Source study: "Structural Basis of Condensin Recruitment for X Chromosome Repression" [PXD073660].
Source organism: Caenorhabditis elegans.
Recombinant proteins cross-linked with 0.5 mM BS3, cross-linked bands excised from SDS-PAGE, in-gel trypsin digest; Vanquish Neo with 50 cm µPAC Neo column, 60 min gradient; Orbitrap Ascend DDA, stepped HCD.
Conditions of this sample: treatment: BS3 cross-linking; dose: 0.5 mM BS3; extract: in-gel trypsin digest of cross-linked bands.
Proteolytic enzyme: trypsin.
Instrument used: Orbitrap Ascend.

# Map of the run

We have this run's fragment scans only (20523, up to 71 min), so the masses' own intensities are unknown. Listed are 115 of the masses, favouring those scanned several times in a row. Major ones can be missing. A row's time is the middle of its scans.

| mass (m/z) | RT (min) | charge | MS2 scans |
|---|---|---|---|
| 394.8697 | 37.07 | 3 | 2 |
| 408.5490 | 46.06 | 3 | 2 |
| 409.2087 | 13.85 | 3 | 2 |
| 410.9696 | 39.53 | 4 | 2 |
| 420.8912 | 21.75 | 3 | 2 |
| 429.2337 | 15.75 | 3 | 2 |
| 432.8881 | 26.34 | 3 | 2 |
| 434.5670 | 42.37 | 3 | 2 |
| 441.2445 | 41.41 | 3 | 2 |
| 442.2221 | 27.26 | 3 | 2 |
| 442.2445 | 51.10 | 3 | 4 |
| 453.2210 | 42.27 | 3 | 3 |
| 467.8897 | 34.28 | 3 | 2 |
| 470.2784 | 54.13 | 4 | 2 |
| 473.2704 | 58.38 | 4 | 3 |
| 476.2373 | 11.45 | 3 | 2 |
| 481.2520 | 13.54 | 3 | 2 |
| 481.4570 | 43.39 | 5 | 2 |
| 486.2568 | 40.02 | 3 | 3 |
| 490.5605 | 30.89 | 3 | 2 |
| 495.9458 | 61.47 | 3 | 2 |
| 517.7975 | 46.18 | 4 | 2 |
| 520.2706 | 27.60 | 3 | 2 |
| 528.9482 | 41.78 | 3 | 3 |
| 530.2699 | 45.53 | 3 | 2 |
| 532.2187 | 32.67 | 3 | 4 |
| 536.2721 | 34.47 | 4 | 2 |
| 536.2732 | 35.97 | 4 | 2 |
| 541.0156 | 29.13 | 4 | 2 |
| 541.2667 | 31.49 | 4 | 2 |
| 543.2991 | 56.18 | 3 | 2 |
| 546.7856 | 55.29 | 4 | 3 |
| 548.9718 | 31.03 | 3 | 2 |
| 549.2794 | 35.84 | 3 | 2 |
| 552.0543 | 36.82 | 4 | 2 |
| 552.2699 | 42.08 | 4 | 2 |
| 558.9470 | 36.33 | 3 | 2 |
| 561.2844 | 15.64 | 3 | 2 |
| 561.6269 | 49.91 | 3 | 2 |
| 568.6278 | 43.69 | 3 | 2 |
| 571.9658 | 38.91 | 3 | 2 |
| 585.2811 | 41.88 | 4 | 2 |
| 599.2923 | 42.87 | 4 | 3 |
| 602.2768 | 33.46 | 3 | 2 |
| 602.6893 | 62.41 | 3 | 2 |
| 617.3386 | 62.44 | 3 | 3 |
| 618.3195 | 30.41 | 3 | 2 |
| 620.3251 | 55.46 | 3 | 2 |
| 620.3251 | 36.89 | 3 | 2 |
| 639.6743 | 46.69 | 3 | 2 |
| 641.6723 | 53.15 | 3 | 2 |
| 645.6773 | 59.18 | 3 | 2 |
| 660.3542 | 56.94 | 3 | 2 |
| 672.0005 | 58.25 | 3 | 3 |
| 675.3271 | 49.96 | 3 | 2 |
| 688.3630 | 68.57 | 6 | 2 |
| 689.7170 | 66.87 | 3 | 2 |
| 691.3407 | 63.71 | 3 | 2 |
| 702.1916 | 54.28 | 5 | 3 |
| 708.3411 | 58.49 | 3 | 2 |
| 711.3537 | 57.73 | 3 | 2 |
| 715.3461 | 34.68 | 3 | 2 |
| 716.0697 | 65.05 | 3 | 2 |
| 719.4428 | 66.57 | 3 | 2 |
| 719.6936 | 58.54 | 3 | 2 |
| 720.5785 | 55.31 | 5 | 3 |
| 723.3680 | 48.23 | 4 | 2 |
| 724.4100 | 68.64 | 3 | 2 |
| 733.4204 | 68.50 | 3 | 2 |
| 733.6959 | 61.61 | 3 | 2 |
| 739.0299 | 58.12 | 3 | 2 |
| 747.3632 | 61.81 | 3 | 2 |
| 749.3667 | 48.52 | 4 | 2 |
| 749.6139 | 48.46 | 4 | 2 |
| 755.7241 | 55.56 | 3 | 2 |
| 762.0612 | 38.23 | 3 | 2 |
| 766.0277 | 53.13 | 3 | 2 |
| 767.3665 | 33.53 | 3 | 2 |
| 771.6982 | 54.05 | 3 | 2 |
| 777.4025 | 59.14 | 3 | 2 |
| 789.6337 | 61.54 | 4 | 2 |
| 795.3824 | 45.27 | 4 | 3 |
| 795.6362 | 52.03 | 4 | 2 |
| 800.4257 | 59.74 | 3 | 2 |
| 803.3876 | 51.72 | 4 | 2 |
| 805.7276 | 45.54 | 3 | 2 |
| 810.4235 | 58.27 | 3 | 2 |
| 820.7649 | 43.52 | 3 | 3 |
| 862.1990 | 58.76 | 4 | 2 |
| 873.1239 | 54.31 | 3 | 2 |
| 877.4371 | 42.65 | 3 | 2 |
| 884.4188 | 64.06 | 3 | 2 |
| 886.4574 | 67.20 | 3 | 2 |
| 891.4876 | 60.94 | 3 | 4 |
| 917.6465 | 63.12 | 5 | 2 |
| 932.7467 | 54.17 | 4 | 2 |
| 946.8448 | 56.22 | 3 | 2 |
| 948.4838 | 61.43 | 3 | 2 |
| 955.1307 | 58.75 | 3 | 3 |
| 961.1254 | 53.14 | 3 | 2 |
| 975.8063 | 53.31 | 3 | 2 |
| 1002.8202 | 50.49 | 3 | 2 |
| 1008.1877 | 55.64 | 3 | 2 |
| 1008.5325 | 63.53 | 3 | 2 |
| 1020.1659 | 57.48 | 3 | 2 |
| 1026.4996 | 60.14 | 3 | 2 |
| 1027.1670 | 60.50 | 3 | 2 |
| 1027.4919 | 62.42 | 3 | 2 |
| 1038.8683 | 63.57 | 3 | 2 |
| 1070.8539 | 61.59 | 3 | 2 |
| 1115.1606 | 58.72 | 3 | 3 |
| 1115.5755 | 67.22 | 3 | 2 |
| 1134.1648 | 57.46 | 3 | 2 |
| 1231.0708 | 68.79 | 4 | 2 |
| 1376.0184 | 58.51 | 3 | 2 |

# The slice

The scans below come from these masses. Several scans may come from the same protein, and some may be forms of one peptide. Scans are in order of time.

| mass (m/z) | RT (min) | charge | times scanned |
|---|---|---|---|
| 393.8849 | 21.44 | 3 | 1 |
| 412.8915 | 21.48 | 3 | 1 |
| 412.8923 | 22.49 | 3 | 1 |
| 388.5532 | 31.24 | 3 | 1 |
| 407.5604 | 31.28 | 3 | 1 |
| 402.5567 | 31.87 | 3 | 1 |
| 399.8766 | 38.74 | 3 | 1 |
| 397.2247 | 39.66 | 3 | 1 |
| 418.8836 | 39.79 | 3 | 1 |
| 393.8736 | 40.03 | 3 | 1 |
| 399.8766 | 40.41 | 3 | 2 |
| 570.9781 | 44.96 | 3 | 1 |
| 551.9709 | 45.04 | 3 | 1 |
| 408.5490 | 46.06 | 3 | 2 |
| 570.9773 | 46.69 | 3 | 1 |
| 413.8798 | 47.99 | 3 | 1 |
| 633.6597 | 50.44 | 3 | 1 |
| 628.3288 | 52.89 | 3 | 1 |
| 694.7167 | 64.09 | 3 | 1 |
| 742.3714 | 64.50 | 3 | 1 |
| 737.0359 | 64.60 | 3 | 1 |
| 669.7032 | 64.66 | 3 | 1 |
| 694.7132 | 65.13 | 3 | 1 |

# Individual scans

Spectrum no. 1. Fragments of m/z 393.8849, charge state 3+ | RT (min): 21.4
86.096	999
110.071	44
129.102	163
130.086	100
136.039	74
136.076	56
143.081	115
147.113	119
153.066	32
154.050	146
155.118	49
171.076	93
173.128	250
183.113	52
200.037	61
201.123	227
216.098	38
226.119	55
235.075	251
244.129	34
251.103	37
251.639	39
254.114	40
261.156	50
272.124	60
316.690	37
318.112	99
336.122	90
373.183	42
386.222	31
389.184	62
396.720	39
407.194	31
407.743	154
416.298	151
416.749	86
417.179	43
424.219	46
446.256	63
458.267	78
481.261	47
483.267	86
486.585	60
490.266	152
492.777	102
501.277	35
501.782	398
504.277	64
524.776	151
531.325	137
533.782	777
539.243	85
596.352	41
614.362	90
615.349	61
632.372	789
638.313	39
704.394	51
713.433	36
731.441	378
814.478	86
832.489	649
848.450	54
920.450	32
Ranked matches: {"ISM(+15.99)TVTDRIK": "99%"}
From: Zinc finger protein sdc-3 (sdc-3, P34706)
Fragment matches: 86.096 is immonium L/I; 129.102 is y1-H2O; 130.086 is y1-NH3; 147.113 is y1; 173.128 is a2; 183.113 is b2-H2O; 201.123 is b2; 235.075 is internal SM(+15.99); 316.690 is y5++; 318.112 is internal SM(+15.99)T-H2O; 336.122 is internal SM(+15.99)T; 373.183 is internal TDR; 407.743 is y7-H2O++; 416.298 is y3; 416.749 is y7++; 458.267 is y8-CH4SO++; 481.261 is y8-H2O++; 490.266 is y8++; 501.782 is y9-CH4SO++; 524.776 is y9-H2O++; 531.325 is y4; 533.782 is y9++; 614.362 is y5-H2O; 615.349 is y5-NH3; 632.372 is y5; 713.433 is y6-H2O; 731.441 is y6; 814.478 is y7-H2O; 832.489 is y7; 920.450 is b8

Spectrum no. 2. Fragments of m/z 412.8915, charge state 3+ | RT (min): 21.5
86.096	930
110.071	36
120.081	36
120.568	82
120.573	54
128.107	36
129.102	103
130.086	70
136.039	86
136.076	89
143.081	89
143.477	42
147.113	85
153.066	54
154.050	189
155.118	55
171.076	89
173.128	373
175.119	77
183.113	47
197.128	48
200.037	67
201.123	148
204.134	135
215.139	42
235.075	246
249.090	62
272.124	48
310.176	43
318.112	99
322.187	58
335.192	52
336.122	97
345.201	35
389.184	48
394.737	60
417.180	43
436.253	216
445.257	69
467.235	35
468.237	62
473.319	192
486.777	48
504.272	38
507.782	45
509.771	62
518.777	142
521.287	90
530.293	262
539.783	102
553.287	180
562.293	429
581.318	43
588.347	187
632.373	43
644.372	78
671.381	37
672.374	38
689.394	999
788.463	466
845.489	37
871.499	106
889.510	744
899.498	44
Ranked matches: {"ISM(+15.99)TVTDRIK(+57.02)": "20%", "ISM(+15.99)TVTD(+57.02)RIK": "15%"}
Same sequence; the site is what is uncertain.
From: Zinc finger protein sdc-3 (sdc-3, P34706), if the peptide is right
Fragment matches (best match): 86.096 is immonium L/I; 173.128 is a2; 183.113 is b2-H2O; 201.123 is b2; 204.134 is y1; 235.075 is internal SM(+15.99); 249.090 is internal M(+15.99)T; 318.112 is internal SM(+15.99)T-H2O; 336.122 is internal SM(+15.99)T; 345.201 is y5++; 394.737 is y6++; 436.253 is y7-H2O++; 445.257 is y7++; 473.319 is y3; 486.777 is y8-CH4SO++; 509.771 is y8-H2O++; 518.777 is y8++; 530.293 is y9-CH4SO++; 553.287 is y9-H2O++; 562.293 is y9++; 588.347 is y4; 671.381 is y5-H2O; 672.374 is y5-NH3; 689.394 is y5; 788.463 is y6; 871.499 is y7-H2O; 889.510 is y7

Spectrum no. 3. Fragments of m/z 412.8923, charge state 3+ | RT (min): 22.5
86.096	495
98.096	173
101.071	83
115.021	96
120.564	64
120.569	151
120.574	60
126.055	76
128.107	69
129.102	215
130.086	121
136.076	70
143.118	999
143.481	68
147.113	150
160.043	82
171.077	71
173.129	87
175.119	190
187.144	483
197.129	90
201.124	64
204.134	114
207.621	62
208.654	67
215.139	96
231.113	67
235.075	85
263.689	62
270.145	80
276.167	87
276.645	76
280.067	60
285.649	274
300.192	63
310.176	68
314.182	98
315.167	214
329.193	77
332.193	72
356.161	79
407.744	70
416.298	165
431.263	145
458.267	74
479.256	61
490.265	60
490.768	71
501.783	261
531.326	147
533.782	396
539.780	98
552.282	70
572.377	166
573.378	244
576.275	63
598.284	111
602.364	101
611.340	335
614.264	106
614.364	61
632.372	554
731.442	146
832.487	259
Against scan 1, this peptide measures about 57.02 Da heavier. Recurring here: scan 1's y1, y3, y4, y5, y6, y7, y8++ and y9++.
Ranked matches: {"(+57.02)-ISM(+15.99)TVTDRIK": "85%"}
From: Zinc finger protein sdc-3 (sdc-3, P34706)
Fragment matches: 86.096 is immonium L/I; 129.102 is y1-H2O; 130.086 is y1-NH3; 143.118 is a1; 147.113 is y1; 208.654 is y3++; 407.744 is y7-H2O++; 416.298 is y3; 458.267 is y8-CH4SO++; 490.265 is y8++; 490.768 is y8++ isotope; 501.783 is y9-CH4SO++; 531.326 is y4; 533.782 is y9++; 614.364 is y5-H2O; 632.372 is y5; 731.442 is y6; 832.487 is y7

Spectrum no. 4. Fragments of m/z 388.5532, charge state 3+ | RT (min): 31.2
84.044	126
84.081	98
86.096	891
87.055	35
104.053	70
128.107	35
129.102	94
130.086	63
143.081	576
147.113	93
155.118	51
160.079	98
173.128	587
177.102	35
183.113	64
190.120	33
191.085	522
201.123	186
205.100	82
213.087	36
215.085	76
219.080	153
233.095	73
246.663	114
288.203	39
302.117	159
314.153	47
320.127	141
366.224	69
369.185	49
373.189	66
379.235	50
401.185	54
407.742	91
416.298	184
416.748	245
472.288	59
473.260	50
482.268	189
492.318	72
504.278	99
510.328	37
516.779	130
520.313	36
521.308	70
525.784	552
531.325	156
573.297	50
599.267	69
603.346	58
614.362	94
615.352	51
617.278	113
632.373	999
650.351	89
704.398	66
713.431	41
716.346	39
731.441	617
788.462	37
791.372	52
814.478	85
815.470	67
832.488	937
Compared with scan 1, the neutral mass is about 16.00 Da lighter. Shared peaks include that scan's b2, y1, y3, y4, y5, y6, y7 and y7++. Moved by the same mass, divided by the ion's charge: that scan's y8++ to 482.268, y9++ to 525.784.
Ranked matches: {"ISMTVTDRIK": "99%"}
From: Zinc finger protein sdc-3 (sdc-3, P34706)
Fragment matches: 84.081 is immonium K-NH3; 86.096 is immonium L/I; 104.053 is immonium M; 129.102 is y1-H2O; 130.086 is y1-NH3; 147.113 is y1; 173.128 is a2; 183.113 is b2-H2O; 191.085 is internal SM-CO; 201.123 is b2; 205.100 is internal MT-CO; 215.085 is internal MT-H2O; 219.080 is internal SM; 233.095 is internal MT; 302.117 is internal SMT-H2O; 314.153 is b3-H2O; 320.127 is internal SMT; 366.224 is y6++; 407.742 is y7-H2O++; 416.298 is y3; 416.748 is y7++; 473.260 is y8-H2O++; 482.268 is y8++; 516.779 is y9-H2O++; 525.784 is y9++; 531.325 is y4; 614.362 is y5-H2O; 632.373 is y5; 713.431 is y6-H2O; 731.441 is y6; 814.478 is y7-H2O; 815.470 is y7-NH3; 832.488 is y7

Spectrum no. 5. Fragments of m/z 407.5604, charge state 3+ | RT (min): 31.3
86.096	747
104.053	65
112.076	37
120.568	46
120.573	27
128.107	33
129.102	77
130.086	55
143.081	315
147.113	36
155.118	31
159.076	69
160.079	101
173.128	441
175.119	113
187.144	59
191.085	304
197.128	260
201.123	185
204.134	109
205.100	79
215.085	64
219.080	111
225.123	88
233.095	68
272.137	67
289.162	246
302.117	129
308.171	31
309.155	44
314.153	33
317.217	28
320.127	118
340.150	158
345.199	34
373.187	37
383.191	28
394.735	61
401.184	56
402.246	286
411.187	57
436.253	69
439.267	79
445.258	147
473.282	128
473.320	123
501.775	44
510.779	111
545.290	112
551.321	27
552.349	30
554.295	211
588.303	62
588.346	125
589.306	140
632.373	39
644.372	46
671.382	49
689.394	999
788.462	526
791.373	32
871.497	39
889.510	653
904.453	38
Ranked matches: unknown

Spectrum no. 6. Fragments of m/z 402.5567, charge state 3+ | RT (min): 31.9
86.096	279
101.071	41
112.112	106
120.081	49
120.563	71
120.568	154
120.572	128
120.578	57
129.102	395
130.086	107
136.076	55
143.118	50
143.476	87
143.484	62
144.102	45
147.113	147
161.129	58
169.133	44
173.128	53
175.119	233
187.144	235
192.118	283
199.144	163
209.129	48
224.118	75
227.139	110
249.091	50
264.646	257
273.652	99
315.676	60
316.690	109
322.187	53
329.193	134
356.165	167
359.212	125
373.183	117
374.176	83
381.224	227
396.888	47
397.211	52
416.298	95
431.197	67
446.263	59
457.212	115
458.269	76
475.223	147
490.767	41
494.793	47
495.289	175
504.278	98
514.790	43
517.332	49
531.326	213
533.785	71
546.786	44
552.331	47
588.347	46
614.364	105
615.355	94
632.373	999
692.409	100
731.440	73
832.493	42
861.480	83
Relative to scan 1, the neutral mass is about 26.02 Da heavier. The peaks in common include that scan's y1, y3, y4, y5, y5++, y6, y7 and y9++. Moved by the same mass: scan 1's b2 to 227.139.
Ranked matches: {"(+26.02)-ISM(+15.99)TVTDRIK": "90%"}
From: Zinc finger protein sdc-3 (sdc-3, P34706)
Fragment matches: 86.096 is immonium L/I; 112.112 is a1; 129.102 is y1-H2O; 130.086 is y1-NH3; 147.113 is y1; 199.144 is a2; 209.129 is b2-H2O; 227.139 is b2; 249.091 is internal M(+15.99)T; 316.690 is y5++; 356.165 is b3-H2O; 373.183 is internal TDR; 374.176 is b3; 381.224 is precursor-CH4SO+++; 416.298 is y3; 457.212 is b4-H2O; 475.223 is b4; 531.326 is y4; 533.785 is y9++; 614.364 is y5-H2O; 632.373 is y5; 731.440 is y6; 832.493 is y7

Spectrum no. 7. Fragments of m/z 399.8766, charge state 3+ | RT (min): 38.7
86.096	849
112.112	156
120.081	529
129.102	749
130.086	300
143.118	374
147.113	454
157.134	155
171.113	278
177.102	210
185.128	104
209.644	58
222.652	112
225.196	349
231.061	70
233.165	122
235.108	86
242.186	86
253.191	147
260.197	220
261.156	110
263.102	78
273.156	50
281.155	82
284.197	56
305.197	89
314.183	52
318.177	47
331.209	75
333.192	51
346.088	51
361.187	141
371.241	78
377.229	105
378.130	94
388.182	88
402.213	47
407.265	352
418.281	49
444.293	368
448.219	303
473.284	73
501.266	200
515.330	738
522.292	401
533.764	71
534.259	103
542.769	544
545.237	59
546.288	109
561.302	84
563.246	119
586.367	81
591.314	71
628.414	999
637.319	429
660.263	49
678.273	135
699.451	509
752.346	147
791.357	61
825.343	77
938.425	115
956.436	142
Ranked matches: {"IKGFDDDFIK": "99%"}
From: Zinc finger protein sdc-3 (sdc-3, P34706)
Fragment matches: 86.096 is immonium L/I; 120.081 is immonium F; 129.102 is y1-H2O; 130.086 is y1-NH3; 147.113 is y1; 242.186 is b2; 260.197 is y2; 281.155 is b5++; 333.192 is internal KGF; 346.088 is internal DDD; 378.130 is internal FDD; 407.265 is y3; 448.219 is internal KGFD; 522.292 is y4; 533.764 is y9-H2O++; 534.259 is y9-NH3++; 542.769 is y9++; 561.302 is b5; 637.319 is y5; 752.346 is y6; 791.357 is b7; 938.425 is b8; 956.436 is y8

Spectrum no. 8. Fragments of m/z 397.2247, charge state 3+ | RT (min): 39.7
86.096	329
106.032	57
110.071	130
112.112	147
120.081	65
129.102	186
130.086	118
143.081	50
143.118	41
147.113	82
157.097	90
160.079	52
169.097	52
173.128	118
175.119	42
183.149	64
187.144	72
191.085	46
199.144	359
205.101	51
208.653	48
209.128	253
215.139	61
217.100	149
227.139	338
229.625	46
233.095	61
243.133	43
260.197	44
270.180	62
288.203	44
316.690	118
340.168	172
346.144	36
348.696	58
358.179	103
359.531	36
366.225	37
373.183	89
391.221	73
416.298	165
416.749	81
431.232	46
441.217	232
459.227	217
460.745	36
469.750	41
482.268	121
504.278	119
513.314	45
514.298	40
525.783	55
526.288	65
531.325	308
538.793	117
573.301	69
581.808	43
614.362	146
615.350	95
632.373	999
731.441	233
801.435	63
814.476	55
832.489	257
Against scan 6, the neutral mass is about 16.00 Da lighter. Recurring here: scan 6's b2, y1, y3, y4, y5, y5++, y6 and y7. Shifted by that mass, divided by the ion's charge: scan 6's b3 to 358.179, b4 to 459.227, y9++ to 525.783.
Ranked matches: {"(+26.02)-ISMTVTDRIK": "90%"}
From: Zinc finger protein sdc-3 (sdc-3, P34706)
Fragment matches: 86.096 is immonium L/I; 112.112 is a1; 129.102 is y1-H2O; 130.086 is y1-NH3; 147.113 is y1; 199.144 is a2; 205.101 is internal MT-CO; 208.653 is y3++; 209.128 is b2-H2O; 227.139 is b2; 233.095 is internal MT; 260.197 is y2; 316.690 is y5++; 340.168 is b3-H2O; 358.179 is b3; 366.225 is y6++; 373.183 is internal TDR; 391.221 is precursor-H2O+++; 416.298 is y3; 416.749 is y7++; 431.232 is a4; 441.217 is b4-H2O; 459.227 is b4; 482.268 is y8++; 513.314 is y4-H2O; 514.298 is y4-NH3; 525.783 is y9++; 526.288 is y9++ isotope; 531.325 is y4; 614.362 is y5-H2O; 615.350 is y5-NH3; 632.373 is y5; 731.441 is y6; 814.476 is y7-H2O; 832.489 is y7

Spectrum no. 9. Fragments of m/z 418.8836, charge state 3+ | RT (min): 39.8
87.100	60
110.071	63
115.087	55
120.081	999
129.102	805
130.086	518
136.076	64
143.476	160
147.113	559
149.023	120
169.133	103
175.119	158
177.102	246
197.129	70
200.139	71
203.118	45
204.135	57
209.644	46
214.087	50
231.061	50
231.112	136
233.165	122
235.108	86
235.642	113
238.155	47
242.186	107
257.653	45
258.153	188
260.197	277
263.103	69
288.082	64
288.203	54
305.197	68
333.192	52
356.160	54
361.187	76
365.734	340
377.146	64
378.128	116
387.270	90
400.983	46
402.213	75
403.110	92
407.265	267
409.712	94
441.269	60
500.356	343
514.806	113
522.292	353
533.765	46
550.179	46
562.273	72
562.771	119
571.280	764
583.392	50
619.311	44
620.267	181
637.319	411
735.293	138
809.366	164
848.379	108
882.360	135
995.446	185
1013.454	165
Against scan 7, this peptide measures about 57.02 Da heavier. Shared peaks include that scan's b2, y1, y2, y3, y4 and y5. Shifted by that mass, divided by the ion's charge: that scan's b7 to 848.379, b8 to 995.446, y6 to 809.366, y8 to 1013.454, y9++ to 571.280.
Ranked matches: {"IKGFD(+57.02)DDFIK": "90%"}
From: Zinc finger protein sdc-3 (sdc-3, P34706)
Fragment matches: 120.081 is immonium F; 129.102 is y1-H2O; 130.086 is y1-NH3; 147.113 is y1; 204.135 is y3++; 231.061 is internal DD; 235.108 is internal DF-CO; 242.186 is b2; 260.197 is y2; 263.103 is internal DF; 288.082 is internal D(+57.02)D; 333.192 is internal KGF; 377.146 is internal GFD(+57.02); 378.128 is internal DDF; 403.110 is internal D(+57.02)DD; 407.265 is y3; 522.292 is y4; 550.179 is internal FD(+57.02)DD; 562.273 is y9-H2O++; 562.771 is y9-NH3++; 571.280 is y9++; 619.311 is y5-H2O; 637.319 is y5; 809.366 is y6; 848.379 is b7; 995.446 is b8; 1013.454 is y8

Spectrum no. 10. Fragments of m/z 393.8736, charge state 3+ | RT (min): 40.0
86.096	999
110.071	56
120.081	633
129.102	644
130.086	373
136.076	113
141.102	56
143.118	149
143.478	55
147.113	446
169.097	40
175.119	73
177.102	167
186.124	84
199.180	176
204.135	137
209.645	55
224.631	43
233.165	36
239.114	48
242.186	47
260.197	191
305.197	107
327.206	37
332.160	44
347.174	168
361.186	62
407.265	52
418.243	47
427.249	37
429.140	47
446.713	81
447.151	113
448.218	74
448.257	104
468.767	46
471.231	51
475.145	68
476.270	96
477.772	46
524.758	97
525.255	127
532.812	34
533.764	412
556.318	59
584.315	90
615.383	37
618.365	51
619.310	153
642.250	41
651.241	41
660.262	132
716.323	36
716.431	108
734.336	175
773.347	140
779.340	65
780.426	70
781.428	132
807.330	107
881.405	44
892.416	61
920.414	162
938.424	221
Ranked matches: {"IKGFDD(-18.01)DFIK": "40%", "IKGFDDD(-18.01)FIK": "40%", "IKGFD(-18.01)DDFIK": "5%"}
Same sequence; the site is what is uncertain.
From: Zinc finger protein sdc-3 (sdc-3, P34706)
Fragment matches (best match): 86.096 is immonium L/I; 120.081 is immonium F; 129.102 is y1-H2O; 130.086 is y1-NH3; 141.102 is b3-H2O++; 147.113 is y1; 186.124 is internal KG; 204.135 is y3++; 242.186 is b2; 260.197 is y2; 407.265 is y3; 448.218 is internal KGFD; 475.145 is internal FDD(-18.01)D; 524.758 is y9-H2O++; 525.255 is y9-NH3++; 533.764 is y9++; 619.310 is y5; 716.323 is y6-H2O; 734.336 is y6; 773.347 is b7; 881.405 is y7; 892.416 is a8; 920.414 is b8; 938.424 is y8

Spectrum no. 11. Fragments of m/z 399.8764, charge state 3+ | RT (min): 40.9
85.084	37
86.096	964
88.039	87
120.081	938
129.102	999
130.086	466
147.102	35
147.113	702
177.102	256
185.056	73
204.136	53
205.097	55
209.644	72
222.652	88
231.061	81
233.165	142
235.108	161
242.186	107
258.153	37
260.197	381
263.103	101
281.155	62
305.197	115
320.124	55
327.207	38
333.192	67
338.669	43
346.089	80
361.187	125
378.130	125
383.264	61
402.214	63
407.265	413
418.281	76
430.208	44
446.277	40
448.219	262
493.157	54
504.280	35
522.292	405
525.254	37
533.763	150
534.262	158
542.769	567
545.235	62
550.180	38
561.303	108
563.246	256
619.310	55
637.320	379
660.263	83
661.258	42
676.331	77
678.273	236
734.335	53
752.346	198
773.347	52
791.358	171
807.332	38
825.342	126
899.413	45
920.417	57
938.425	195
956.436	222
The same precursor as scan 7, but 2 min later. The peaks in common include that scan's y1, y2, y3, y4, y5, y6, y8 and y9++.
Ranked matches: {"IKGFDDDFIK": "99%"}
From: Zinc finger protein sdc-3 (sdc-3, P34706)
Fragment matches: 86.096 is immonium L/I; 88.039 is immonium D; 120.081 is immonium F; 129.102 is y1-H2O; 130.086 is y1-NH3; 147.113 is y1; 177.102 is internal GF-CO; 204.136 is y3++; 205.097 is internal GF; 231.061 is internal DD; 235.108 is internal FD-CO; 242.186 is b2; 260.197 is y2; 263.103 is internal FD; 281.155 is b5++; 320.124 is internal GFD; 333.192 is internal KGF; 338.669 is b6++; 346.089 is internal DDD; 378.130 is internal FDD; 407.265 is y3; 418.281 is a4; 446.277 is b4; 448.219 is internal KGFD; 493.157 is internal FDDD; 504.280 is y4-H2O; 522.292 is y4; 533.763 is y9-H2O++; 534.262 is y9-NH3++; 542.769 is y9++; 561.303 is b5; 619.310 is y5-H2O; 637.320 is y5; 676.331 is b6; 734.335 is y6-H2O; 752.346 is y6; 773.347 is b7-H2O; 791.358 is b7; 899.413 is y7; 920.417 is b8-H2O; 938.425 is b8; 956.436 is y8

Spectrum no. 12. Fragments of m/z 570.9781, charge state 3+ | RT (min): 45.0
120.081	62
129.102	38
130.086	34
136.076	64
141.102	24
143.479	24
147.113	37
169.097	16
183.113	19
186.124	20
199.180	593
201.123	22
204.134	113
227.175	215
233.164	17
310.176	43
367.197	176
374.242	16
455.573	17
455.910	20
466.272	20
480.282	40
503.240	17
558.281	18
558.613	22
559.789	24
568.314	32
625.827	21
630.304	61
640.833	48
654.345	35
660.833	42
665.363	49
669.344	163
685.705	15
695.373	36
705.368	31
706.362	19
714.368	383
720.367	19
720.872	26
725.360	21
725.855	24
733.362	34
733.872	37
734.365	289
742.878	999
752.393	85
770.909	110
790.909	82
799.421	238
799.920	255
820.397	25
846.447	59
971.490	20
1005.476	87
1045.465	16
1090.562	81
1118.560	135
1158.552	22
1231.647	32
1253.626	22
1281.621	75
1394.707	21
Ranked matches: unknown

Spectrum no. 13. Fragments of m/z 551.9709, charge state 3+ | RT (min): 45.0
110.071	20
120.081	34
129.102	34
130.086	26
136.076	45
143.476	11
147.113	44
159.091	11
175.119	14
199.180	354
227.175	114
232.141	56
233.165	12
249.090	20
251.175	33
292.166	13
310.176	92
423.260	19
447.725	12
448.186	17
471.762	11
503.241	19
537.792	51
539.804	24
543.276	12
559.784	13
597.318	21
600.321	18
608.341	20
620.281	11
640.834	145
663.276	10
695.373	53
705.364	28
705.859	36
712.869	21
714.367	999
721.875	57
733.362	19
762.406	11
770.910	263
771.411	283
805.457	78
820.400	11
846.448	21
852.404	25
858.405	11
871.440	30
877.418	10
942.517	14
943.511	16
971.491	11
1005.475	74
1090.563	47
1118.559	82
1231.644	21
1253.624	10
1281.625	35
Ranked matches: {"ILFSDRNISGQIYK": "99%"}
From: Zinc finger protein sdc-3 (sdc-3, P34706)
Fragment matches: 120.081 is immonium F; 129.102 is y1-H2O; 130.086 is y1-NH3; 136.076 is immonium Y; 147.113 is y1; 199.180 is a2; 227.175 is b2; 292.166 is y2-H2O; 310.176 is y2; 423.260 is y3; 539.804 is y9++; 597.318 is y10++; 608.341 is y5; 640.834 is y11++; 695.373 is y6; 705.364 is y12-H2O++; 705.859 is y12-NH3++; 714.367 is y12++; 770.910 is y13++; 771.411 is y13++ isotope; 846.448 is b7; 1231.644 is b11

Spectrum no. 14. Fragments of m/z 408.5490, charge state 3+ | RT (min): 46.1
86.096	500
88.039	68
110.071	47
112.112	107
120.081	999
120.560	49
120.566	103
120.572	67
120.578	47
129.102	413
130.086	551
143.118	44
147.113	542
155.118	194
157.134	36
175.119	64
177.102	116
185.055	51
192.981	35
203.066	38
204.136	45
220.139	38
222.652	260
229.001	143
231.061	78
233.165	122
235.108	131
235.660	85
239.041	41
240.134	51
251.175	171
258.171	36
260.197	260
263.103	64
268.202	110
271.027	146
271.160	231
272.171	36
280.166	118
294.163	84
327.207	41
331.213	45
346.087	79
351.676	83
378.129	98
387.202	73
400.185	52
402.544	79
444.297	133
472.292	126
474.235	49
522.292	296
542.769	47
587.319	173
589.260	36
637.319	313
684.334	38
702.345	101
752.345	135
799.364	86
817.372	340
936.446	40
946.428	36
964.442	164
Relative to scan 7, this peptide measures about 26.02 Da heavier. The peaks in common include that scan's y1, y2, y4, y5, y6 and y9++. Shifted by that mass, divided by the ion's charge: that scan's b2 to 268.202, b5 to 587.319, b5++ to 294.163, b7 to 817.372, b8 to 964.442.
Ranked matches: {"(+26.02)-IKGFDDDFIK": "85%"}
From: Zinc finger protein sdc-3 (sdc-3, P34706)
Fragment matches: 86.096 is immonium L/I; 88.039 is immonium D; 112.112 is a1; 120.081 is immonium F; 129.102 is y1-H2O; 130.086 is y1-NH3; 147.113 is y1; 203.066 is internal DD-CO; 204.136 is y3++; 231.061 is internal DD; 235.108 is internal FD-CO; 251.175 is b2-NH3; 260.197 is y2; 263.103 is internal FD; 268.202 is b2; 294.163 is b5++; 346.087 is internal DDD; 351.676 is b6++; 378.129 is internal FDD; 400.185 is b7-H2O++; 402.544 is precursor-H2O+++; 444.297 is a4; 472.292 is b4; 522.292 is y4; 542.769 is y9++; 587.319 is b5; 637.319 is y5; 684.334 is b6-H2O; 702.345 is b6; 752.345 is y6; 799.364 is b7-H2O; 817.372 is b7; 936.446 is a8; 946.428 is b8-H2O; 964.442 is b8

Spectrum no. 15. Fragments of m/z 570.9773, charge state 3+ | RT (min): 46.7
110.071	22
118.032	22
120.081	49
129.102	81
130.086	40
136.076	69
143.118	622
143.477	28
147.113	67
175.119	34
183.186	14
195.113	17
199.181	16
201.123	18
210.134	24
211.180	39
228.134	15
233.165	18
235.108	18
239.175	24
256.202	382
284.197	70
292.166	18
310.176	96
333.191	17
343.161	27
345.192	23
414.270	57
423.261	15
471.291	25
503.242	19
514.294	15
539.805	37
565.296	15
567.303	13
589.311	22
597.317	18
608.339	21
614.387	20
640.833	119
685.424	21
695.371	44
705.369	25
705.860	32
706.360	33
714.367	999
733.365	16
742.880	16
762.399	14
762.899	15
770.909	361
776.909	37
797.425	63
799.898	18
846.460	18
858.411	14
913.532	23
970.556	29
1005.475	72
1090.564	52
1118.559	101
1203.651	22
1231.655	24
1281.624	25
Against scan 13, this peptide measures about 57.02 Da heavier. Recurring here: scan 13's y3, y5, y6, y9++, y10++, y11++, y12++ and y13++. Shifted by that mass: scan 13's b2 to 284.197.
Ranked matches: {"(+57.02)-ILFSDRNISGQIYK": "85%"}
From: Zinc finger protein sdc-3 (sdc-3, P34706)
Fragment matches: 120.081 is immonium F; 129.102 is y1-H2O; 130.086 is y1-NH3; 136.076 is immonium Y; 143.118 is a1; 147.113 is y1; 201.123 is internal IS; 228.134 is internal NI; 235.108 is internal FS; 256.202 is a2; 284.197 is b2; 292.166 is y2-H2O; 310.176 is y2; 423.261 is y3; 539.805 is y9++; 565.296 is precursor-NH3+++; 597.317 is y10++; 608.339 is y5; 640.833 is y11++; 695.371 is y6; 705.860 is y12-NH3++; 706.360 is y12-NH3++ isotope; 714.367 is y12++; 762.399 is y13-NH3++; 762.899 is y13-NH3++ isotope; 770.909 is y13++

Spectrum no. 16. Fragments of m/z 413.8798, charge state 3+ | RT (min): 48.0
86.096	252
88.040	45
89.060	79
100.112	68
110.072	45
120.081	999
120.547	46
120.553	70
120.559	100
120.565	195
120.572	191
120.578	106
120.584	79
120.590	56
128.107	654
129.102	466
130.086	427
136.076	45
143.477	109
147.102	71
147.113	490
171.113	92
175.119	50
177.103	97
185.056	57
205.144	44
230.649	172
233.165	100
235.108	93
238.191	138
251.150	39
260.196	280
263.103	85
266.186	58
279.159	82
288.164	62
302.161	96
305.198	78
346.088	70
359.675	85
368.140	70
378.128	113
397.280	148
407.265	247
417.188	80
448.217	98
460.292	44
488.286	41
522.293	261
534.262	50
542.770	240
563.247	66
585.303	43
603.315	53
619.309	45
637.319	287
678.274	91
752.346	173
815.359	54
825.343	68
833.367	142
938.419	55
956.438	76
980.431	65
Relative to scan 9, this peptide measures about 15.01 Da lighter. Recurring here: scan 9's y1, y2, y3, y4 and y5. Moved by the same mass: scan 9's b7 to 833.367, b8 to 980.431.
Ranked matches: {"(+42.01)-IKGFDDDFIK": "90%"}
From: Zinc finger protein sdc-3 (sdc-3, P34706)
Fragment matches: 86.096 is immonium L/I; 88.040 is immonium D; 120.081 is immonium F; 128.107 is a1; 129.102 is y1-H2O; 130.086 is y1-NH3; 147.113 is y1; 171.113 is b3++; 235.108 is internal FD-CO; 260.196 is y2; 263.103 is internal FD; 266.186 is b2-H2O; 302.161 is b5++; 346.088 is internal DDD; 359.675 is b6++; 378.128 is internal FDD; 407.265 is y3; 417.188 is b7++; 448.217 is internal KGFD; 460.292 is a4; 488.286 is b4; 522.293 is y4; 534.262 is y9-NH3++; 542.770 is y9++; 585.303 is b5-H2O; 603.315 is b5; 619.309 is y5-H2O; 637.319 is y5; 752.346 is y6; 815.359 is b7-H2O; 833.367 is b7; 938.419 is y8-H2O; 956.438 is y8; 980.431 is b8

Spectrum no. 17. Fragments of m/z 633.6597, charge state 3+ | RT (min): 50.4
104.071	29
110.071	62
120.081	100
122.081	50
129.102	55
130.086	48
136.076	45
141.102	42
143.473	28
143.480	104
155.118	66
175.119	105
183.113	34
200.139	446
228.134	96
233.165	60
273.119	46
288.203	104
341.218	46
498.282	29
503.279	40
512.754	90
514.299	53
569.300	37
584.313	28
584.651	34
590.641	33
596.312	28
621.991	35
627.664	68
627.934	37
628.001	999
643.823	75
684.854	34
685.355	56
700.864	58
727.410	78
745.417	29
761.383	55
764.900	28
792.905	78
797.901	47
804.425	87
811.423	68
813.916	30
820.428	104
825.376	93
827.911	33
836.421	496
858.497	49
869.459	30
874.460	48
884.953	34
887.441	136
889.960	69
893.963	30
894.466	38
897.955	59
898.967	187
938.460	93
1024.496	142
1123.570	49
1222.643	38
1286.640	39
Ranked matches: {"NISGQIYK(+57.02)ISM(+15.99)TVTDR": "40%"}
From: Zinc finger protein sdc-3 (sdc-3, P34706), if the peptide is right
Fragment matches: 136.076 is immonium Y; 175.119 is y1; 200.139 is a2; 228.134 is b2; 273.119 is y2-NH3; 643.823 is y10++; 761.383 is y7-CH4SO; 792.905 is y13++; 804.425 is y14-CH4SO++; 825.376 is y7; 827.911 is y14-NH3++; 836.421 is y14++; 874.460 is y8-CH4SO; 938.460 is y8; 1123.570 is y9; 1222.643 is y10-CH4SO; 1286.640 is y10

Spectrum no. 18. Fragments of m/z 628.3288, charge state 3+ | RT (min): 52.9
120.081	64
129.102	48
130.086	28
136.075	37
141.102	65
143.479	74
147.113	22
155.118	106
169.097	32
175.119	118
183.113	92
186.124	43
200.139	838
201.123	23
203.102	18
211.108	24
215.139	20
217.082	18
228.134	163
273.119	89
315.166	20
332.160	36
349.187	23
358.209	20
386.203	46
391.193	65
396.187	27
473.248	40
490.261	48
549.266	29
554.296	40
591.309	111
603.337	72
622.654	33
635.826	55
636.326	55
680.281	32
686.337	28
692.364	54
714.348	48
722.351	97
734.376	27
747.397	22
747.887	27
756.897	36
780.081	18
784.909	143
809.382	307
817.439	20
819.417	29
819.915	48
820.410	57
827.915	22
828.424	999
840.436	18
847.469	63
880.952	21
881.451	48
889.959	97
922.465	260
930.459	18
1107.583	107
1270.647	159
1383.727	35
Ranked matches: {"NISGQIYK(+57.02)ISMTVTDR": "90%"}
From: Zinc finger protein sdc-3 (sdc-3, P34706)
Fragment matches: 136.075 is immonium Y; 175.119 is y1; 183.113 is internal IS-H2O; 200.139 is a2; 201.123 is internal IS; 211.108 is b2-NH3; 217.082 is internal TD; 228.134 is b2; 273.119 is y2-NH3; 315.166 is b3; 349.187 is internal YK(+57.02); 386.203 is internal ISGQ; 391.193 is y3; 396.187 is y7-H2O++; 490.261 is y4; 554.296 is y9++; 591.309 is y5; 622.654 is precursor-NH3+++; 635.826 is y10++; 636.326 is y10++ isotope; 692.364 is y11++; 722.351 is y6; 747.397 is y12-H2O++; 747.887 is y12-NH3++; 784.909 is y13++; 809.382 is y7; 819.417 is y14-H2O++; 819.915 is y14-NH3++; 820.410 is y14-NH3++ isotope; 828.424 is y14++; 922.465 is y8; 1107.583 is y9; 1270.647 is y10; 1383.727 is y11

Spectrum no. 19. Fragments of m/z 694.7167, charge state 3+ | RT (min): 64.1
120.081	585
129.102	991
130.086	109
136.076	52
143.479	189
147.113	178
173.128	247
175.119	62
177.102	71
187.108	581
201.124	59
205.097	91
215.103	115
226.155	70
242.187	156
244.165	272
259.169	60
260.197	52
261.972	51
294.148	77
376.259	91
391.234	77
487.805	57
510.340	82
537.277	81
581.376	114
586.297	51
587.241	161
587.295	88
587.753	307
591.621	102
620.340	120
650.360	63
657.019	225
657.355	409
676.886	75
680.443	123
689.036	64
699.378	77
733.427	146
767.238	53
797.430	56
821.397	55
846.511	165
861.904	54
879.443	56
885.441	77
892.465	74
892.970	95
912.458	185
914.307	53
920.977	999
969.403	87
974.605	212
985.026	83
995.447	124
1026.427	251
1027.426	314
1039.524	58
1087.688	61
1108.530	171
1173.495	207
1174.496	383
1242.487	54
Ranked matches: {"IKGFDD(+57.02)DFIKLLTQFPK": "25%", "IKGFDDD(+57.02)FIKLLTQFPK": "25%", "IKGFD(+57.02)DDFIKLLTQFPK": "25%"}
Same sequence; the site is what is uncertain.
From: Zinc finger protein sdc-3 (sdc-3, P34706), if the peptide is right
Fragment matches (best match): 120.081 is immonium F; 129.102 is y1-H2O; 130.086 is y1-NH3; 147.113 is y1; 226.155 is y2-H2O; 242.187 is b2; 244.165 is y2; 391.234 is y3; 487.805 is y8++; 620.340 is y5; 657.019 is y16+++; 657.355 is y16+++ isotope; 689.036 is precursor-NH3+++; 733.427 is y6; 846.511 is y7; 892.465 is y14++; 892.970 is y14++ isotope; 912.458 is y15-NH3++; 920.977 is y15++; 974.605 is y8; 985.026 is y16++; 995.447 is b8; 1087.688 is y9; 1108.530 is b9

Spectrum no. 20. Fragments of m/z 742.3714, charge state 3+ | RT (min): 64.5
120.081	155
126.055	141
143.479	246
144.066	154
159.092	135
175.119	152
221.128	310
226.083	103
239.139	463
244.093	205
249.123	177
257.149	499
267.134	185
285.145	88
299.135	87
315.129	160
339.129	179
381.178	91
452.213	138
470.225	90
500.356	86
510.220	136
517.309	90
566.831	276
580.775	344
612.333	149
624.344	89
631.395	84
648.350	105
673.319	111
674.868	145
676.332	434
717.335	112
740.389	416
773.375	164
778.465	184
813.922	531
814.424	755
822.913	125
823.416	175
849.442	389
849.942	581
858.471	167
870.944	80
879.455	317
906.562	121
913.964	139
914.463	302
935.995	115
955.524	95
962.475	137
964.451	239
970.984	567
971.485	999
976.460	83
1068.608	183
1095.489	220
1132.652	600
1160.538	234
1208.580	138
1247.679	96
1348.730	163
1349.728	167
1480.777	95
Ranked matches: {"(+42.01)-EINEAFMTDPEKFMLLVR": "40%"}
From: Zinc finger protein sdc-3 (sdc-3, P34706), if the peptide is right
Fragment matches: 120.081 is immonium F; 144.066 is a1; 175.119 is y1; 257.149 is a2; 267.134 is b2-H2O; 285.145 is b2; 315.129 is internal NEA; 381.178 is b3-H2O; 470.225 is internal DPEK; 500.356 is y4; 510.220 is b4-H2O; 566.831 is y9++; 624.344 is y10++; 631.395 is y5; 674.868 is y11++; 740.389 is y12++; 778.465 is y6; 813.922 is y13++; 814.424 is y13++ isotope; 849.442 is y14++; 849.942 is y14++ isotope; 906.562 is y7; 913.964 is y15++; 914.463 is y15++ isotope; 962.475 is y16-NH3++; 970.984 is y16++; 971.485 is y16++ isotope; 976.460 is b16++; 1132.652 is y9; 1247.679 is y10; 1348.730 is y11; 1349.728 is y11 isotope

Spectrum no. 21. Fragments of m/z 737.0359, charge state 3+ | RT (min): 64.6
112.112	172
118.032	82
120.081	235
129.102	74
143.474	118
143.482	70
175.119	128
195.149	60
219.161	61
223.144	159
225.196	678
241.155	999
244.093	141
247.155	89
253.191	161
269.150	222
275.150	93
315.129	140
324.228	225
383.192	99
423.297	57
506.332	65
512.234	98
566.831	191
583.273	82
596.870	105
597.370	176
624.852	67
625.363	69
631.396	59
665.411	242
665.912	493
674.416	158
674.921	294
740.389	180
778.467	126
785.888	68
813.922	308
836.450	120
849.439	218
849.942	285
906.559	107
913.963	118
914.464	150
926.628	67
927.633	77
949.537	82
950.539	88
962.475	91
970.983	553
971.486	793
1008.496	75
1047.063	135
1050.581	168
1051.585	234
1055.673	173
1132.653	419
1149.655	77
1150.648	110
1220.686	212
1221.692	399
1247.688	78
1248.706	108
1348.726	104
Ranked matches: {"(+26.02)-EINEAFMTDPEKFMLLVR": "90%"}
From: Zinc finger protein sdc-3 (sdc-3, P34706)
Fragment matches: 120.081 is immonium F; 175.119 is y1; 241.155 is a2; 269.150 is b2; 315.129 is internal NEA; 383.192 is b3; 512.234 is b4; 566.831 is y9++; 583.273 is b5; 631.396 is y5; 740.389 is y12++; 778.467 is y6; 813.922 is y13++; 849.439 is y14++; 849.942 is y14++ isotope; 906.559 is y7; 913.963 is y15++; 914.464 is y15++ isotope; 962.475 is y16-NH3++; 970.983 is y16++; 971.486 is y16++ isotope; 1132.653 is y9; 1247.688 is y10; 1348.726 is y11

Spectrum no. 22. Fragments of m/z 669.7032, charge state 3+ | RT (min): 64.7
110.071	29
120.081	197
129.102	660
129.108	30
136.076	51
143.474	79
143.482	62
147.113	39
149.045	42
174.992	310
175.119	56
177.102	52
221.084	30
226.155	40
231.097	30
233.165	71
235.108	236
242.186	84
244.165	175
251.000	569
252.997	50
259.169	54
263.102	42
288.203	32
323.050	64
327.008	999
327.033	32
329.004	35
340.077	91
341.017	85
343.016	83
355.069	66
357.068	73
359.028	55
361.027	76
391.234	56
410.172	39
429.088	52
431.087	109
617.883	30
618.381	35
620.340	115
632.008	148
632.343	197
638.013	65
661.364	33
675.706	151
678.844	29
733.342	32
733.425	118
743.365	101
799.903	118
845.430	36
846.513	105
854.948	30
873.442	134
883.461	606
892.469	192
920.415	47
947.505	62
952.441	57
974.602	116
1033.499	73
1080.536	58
Ranked matches: {"IKGFD(-18.01)DDFIKLLTQFPK": "30%", "IKGFDD(-18.01)DFIKLLTQFPK": "30%", "IKGFDDD(-18.01)FIKLLTQFPK": "30%"}
Same sequence; the site is what is uncertain.
From: Zinc finger protein sdc-3 (sdc-3, P34706)
Fragment matches (best match): 120.081 is immonium F; 129.102 is y1-H2O; 147.113 is y1; 226.155 is y2-H2O; 242.186 is b2; 244.165 is y2; 391.234 is y3; 617.883 is y10++; 618.381 is y10++ isotope; 620.340 is y5; 632.008 is y16+++; 632.343 is y16+++ isotope; 733.425 is y6; 846.513 is y7; 854.948 is y14++; 883.461 is y15++; 920.415 is b8; 947.505 is y16++; 974.602 is y8; 1033.499 is b9

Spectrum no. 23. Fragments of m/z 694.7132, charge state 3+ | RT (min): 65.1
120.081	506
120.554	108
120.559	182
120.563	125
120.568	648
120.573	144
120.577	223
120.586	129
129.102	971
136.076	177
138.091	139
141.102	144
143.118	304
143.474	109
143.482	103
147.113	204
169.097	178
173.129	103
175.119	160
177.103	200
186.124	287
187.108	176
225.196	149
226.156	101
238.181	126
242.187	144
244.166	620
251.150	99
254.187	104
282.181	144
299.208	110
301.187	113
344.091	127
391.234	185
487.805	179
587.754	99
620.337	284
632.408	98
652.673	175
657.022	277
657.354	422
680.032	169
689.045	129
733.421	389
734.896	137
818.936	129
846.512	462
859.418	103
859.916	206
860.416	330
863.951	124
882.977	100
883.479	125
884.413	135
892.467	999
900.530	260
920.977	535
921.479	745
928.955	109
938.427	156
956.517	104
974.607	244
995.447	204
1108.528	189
Ranked matches: {"IKGFDD(+57.02)DFIKLLTQFPK": "20%", "IKGFDDD(+57.02)FIKLLTQFPK": "20%", "IKGFD(+57.02)DDFIKLLTQFPK": "20%"}
Same sequence; the site is what is uncertain.
From: Zinc finger protein sdc-3 (sdc-3, P34706), if the peptide is right
Fragment matches (best match): 120.081 is immonium F; 129.102 is y1-H2O; 141.102 is b3-H2O++; 147.113 is y1; 226.156 is y2-H2O; 242.187 is b2; 244.166 is y2; 282.181 is b3-NH3; 299.208 is b3; 391.234 is y3; 487.805 is y8++; 620.337 is y5; 657.022 is y16+++; 657.354 is y16+++ isotope; 689.045 is precursor-NH3+++; 733.421 is y6; 818.936 is y13++; 846.512 is y7; 892.467 is y14++; 920.977 is y15++; 921.479 is y15++ isotope; 974.607 is y8; 995.447 is b8; 1108.528 is b9

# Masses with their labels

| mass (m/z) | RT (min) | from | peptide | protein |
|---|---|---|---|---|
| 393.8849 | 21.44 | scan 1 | ISM(+15.99)TVTDRIK | sdc-3 |
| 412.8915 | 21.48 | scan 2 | ISM(+15.99)TVTDRIK(+57.02) (only a guess) | sdc-3, if the peptide is right |
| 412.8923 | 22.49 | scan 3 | (+57.02)-ISM(+15.99)TVTDRIK | sdc-3 |
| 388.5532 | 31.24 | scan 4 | ISMTVTDRIK | sdc-3 |
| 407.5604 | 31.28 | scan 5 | no label | - |
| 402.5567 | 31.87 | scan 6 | (+26.02)-ISM(+15.99)TVTDRIK | sdc-3 |
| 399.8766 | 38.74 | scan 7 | IKGFDDDFIK | sdc-3 |
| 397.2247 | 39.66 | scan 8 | (+26.02)-ISMTVTDRIK | sdc-3 |
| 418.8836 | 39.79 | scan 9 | IKGFD(+57.02)DDFIK | sdc-3 |
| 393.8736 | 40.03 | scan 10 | IKGFDD(-18.01)DFIK (site uncertain) | sdc-3 |
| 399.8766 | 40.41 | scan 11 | IKGFDDDFIK | sdc-3 |
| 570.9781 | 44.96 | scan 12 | no label | - |
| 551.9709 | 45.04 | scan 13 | ILFSDRNISGQIYK | sdc-3 |
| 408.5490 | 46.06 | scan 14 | (+26.02)-IKGFDDDFIK | sdc-3 |
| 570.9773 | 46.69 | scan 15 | (+57.02)-ILFSDRNISGQIYK | sdc-3 |
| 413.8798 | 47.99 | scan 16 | (+42.01)-IKGFDDDFIK | sdc-3 |
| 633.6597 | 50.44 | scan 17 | NISGQIYK(+57.02)ISM(+15.99)TVTDR (only a guess) | sdc-3, if the peptide is right |
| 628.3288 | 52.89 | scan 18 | NISGQIYK(+57.02)ISMTVTDR | sdc-3 |
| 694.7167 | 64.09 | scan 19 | IKGFDD(+57.02)DFIKLLTQFPK (only a guess) | sdc-3, if the peptide is right |
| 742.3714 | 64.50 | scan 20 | (+42.01)-EINEAFMTDPEKFMLLVR (only a guess) | sdc-3, if the peptide is right |
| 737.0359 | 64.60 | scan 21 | (+26.02)-EINEAFMTDPEKFMLLVR | sdc-3 |
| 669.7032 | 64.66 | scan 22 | IKGFD(-18.01)DDFIKLLTQFPK (site uncertain) | sdc-3 |
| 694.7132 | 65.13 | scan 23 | IKGFDD(+57.02)DFIKLLTQFPK (only a guess) | sdc-3, if the peptide is right |

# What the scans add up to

- Scans 1, 3, 4, 6, 7, 8, 9, 10, 11, 13, 14, 15, 16, 18, 21 and 22: 6 peptides of Zinc finger protein sdc-3 (sdc-3, P34706). These scans cover residues 1822-1878 of its 2150 residues. Scans 2, 17, 19, 20 and 23 may belong here too.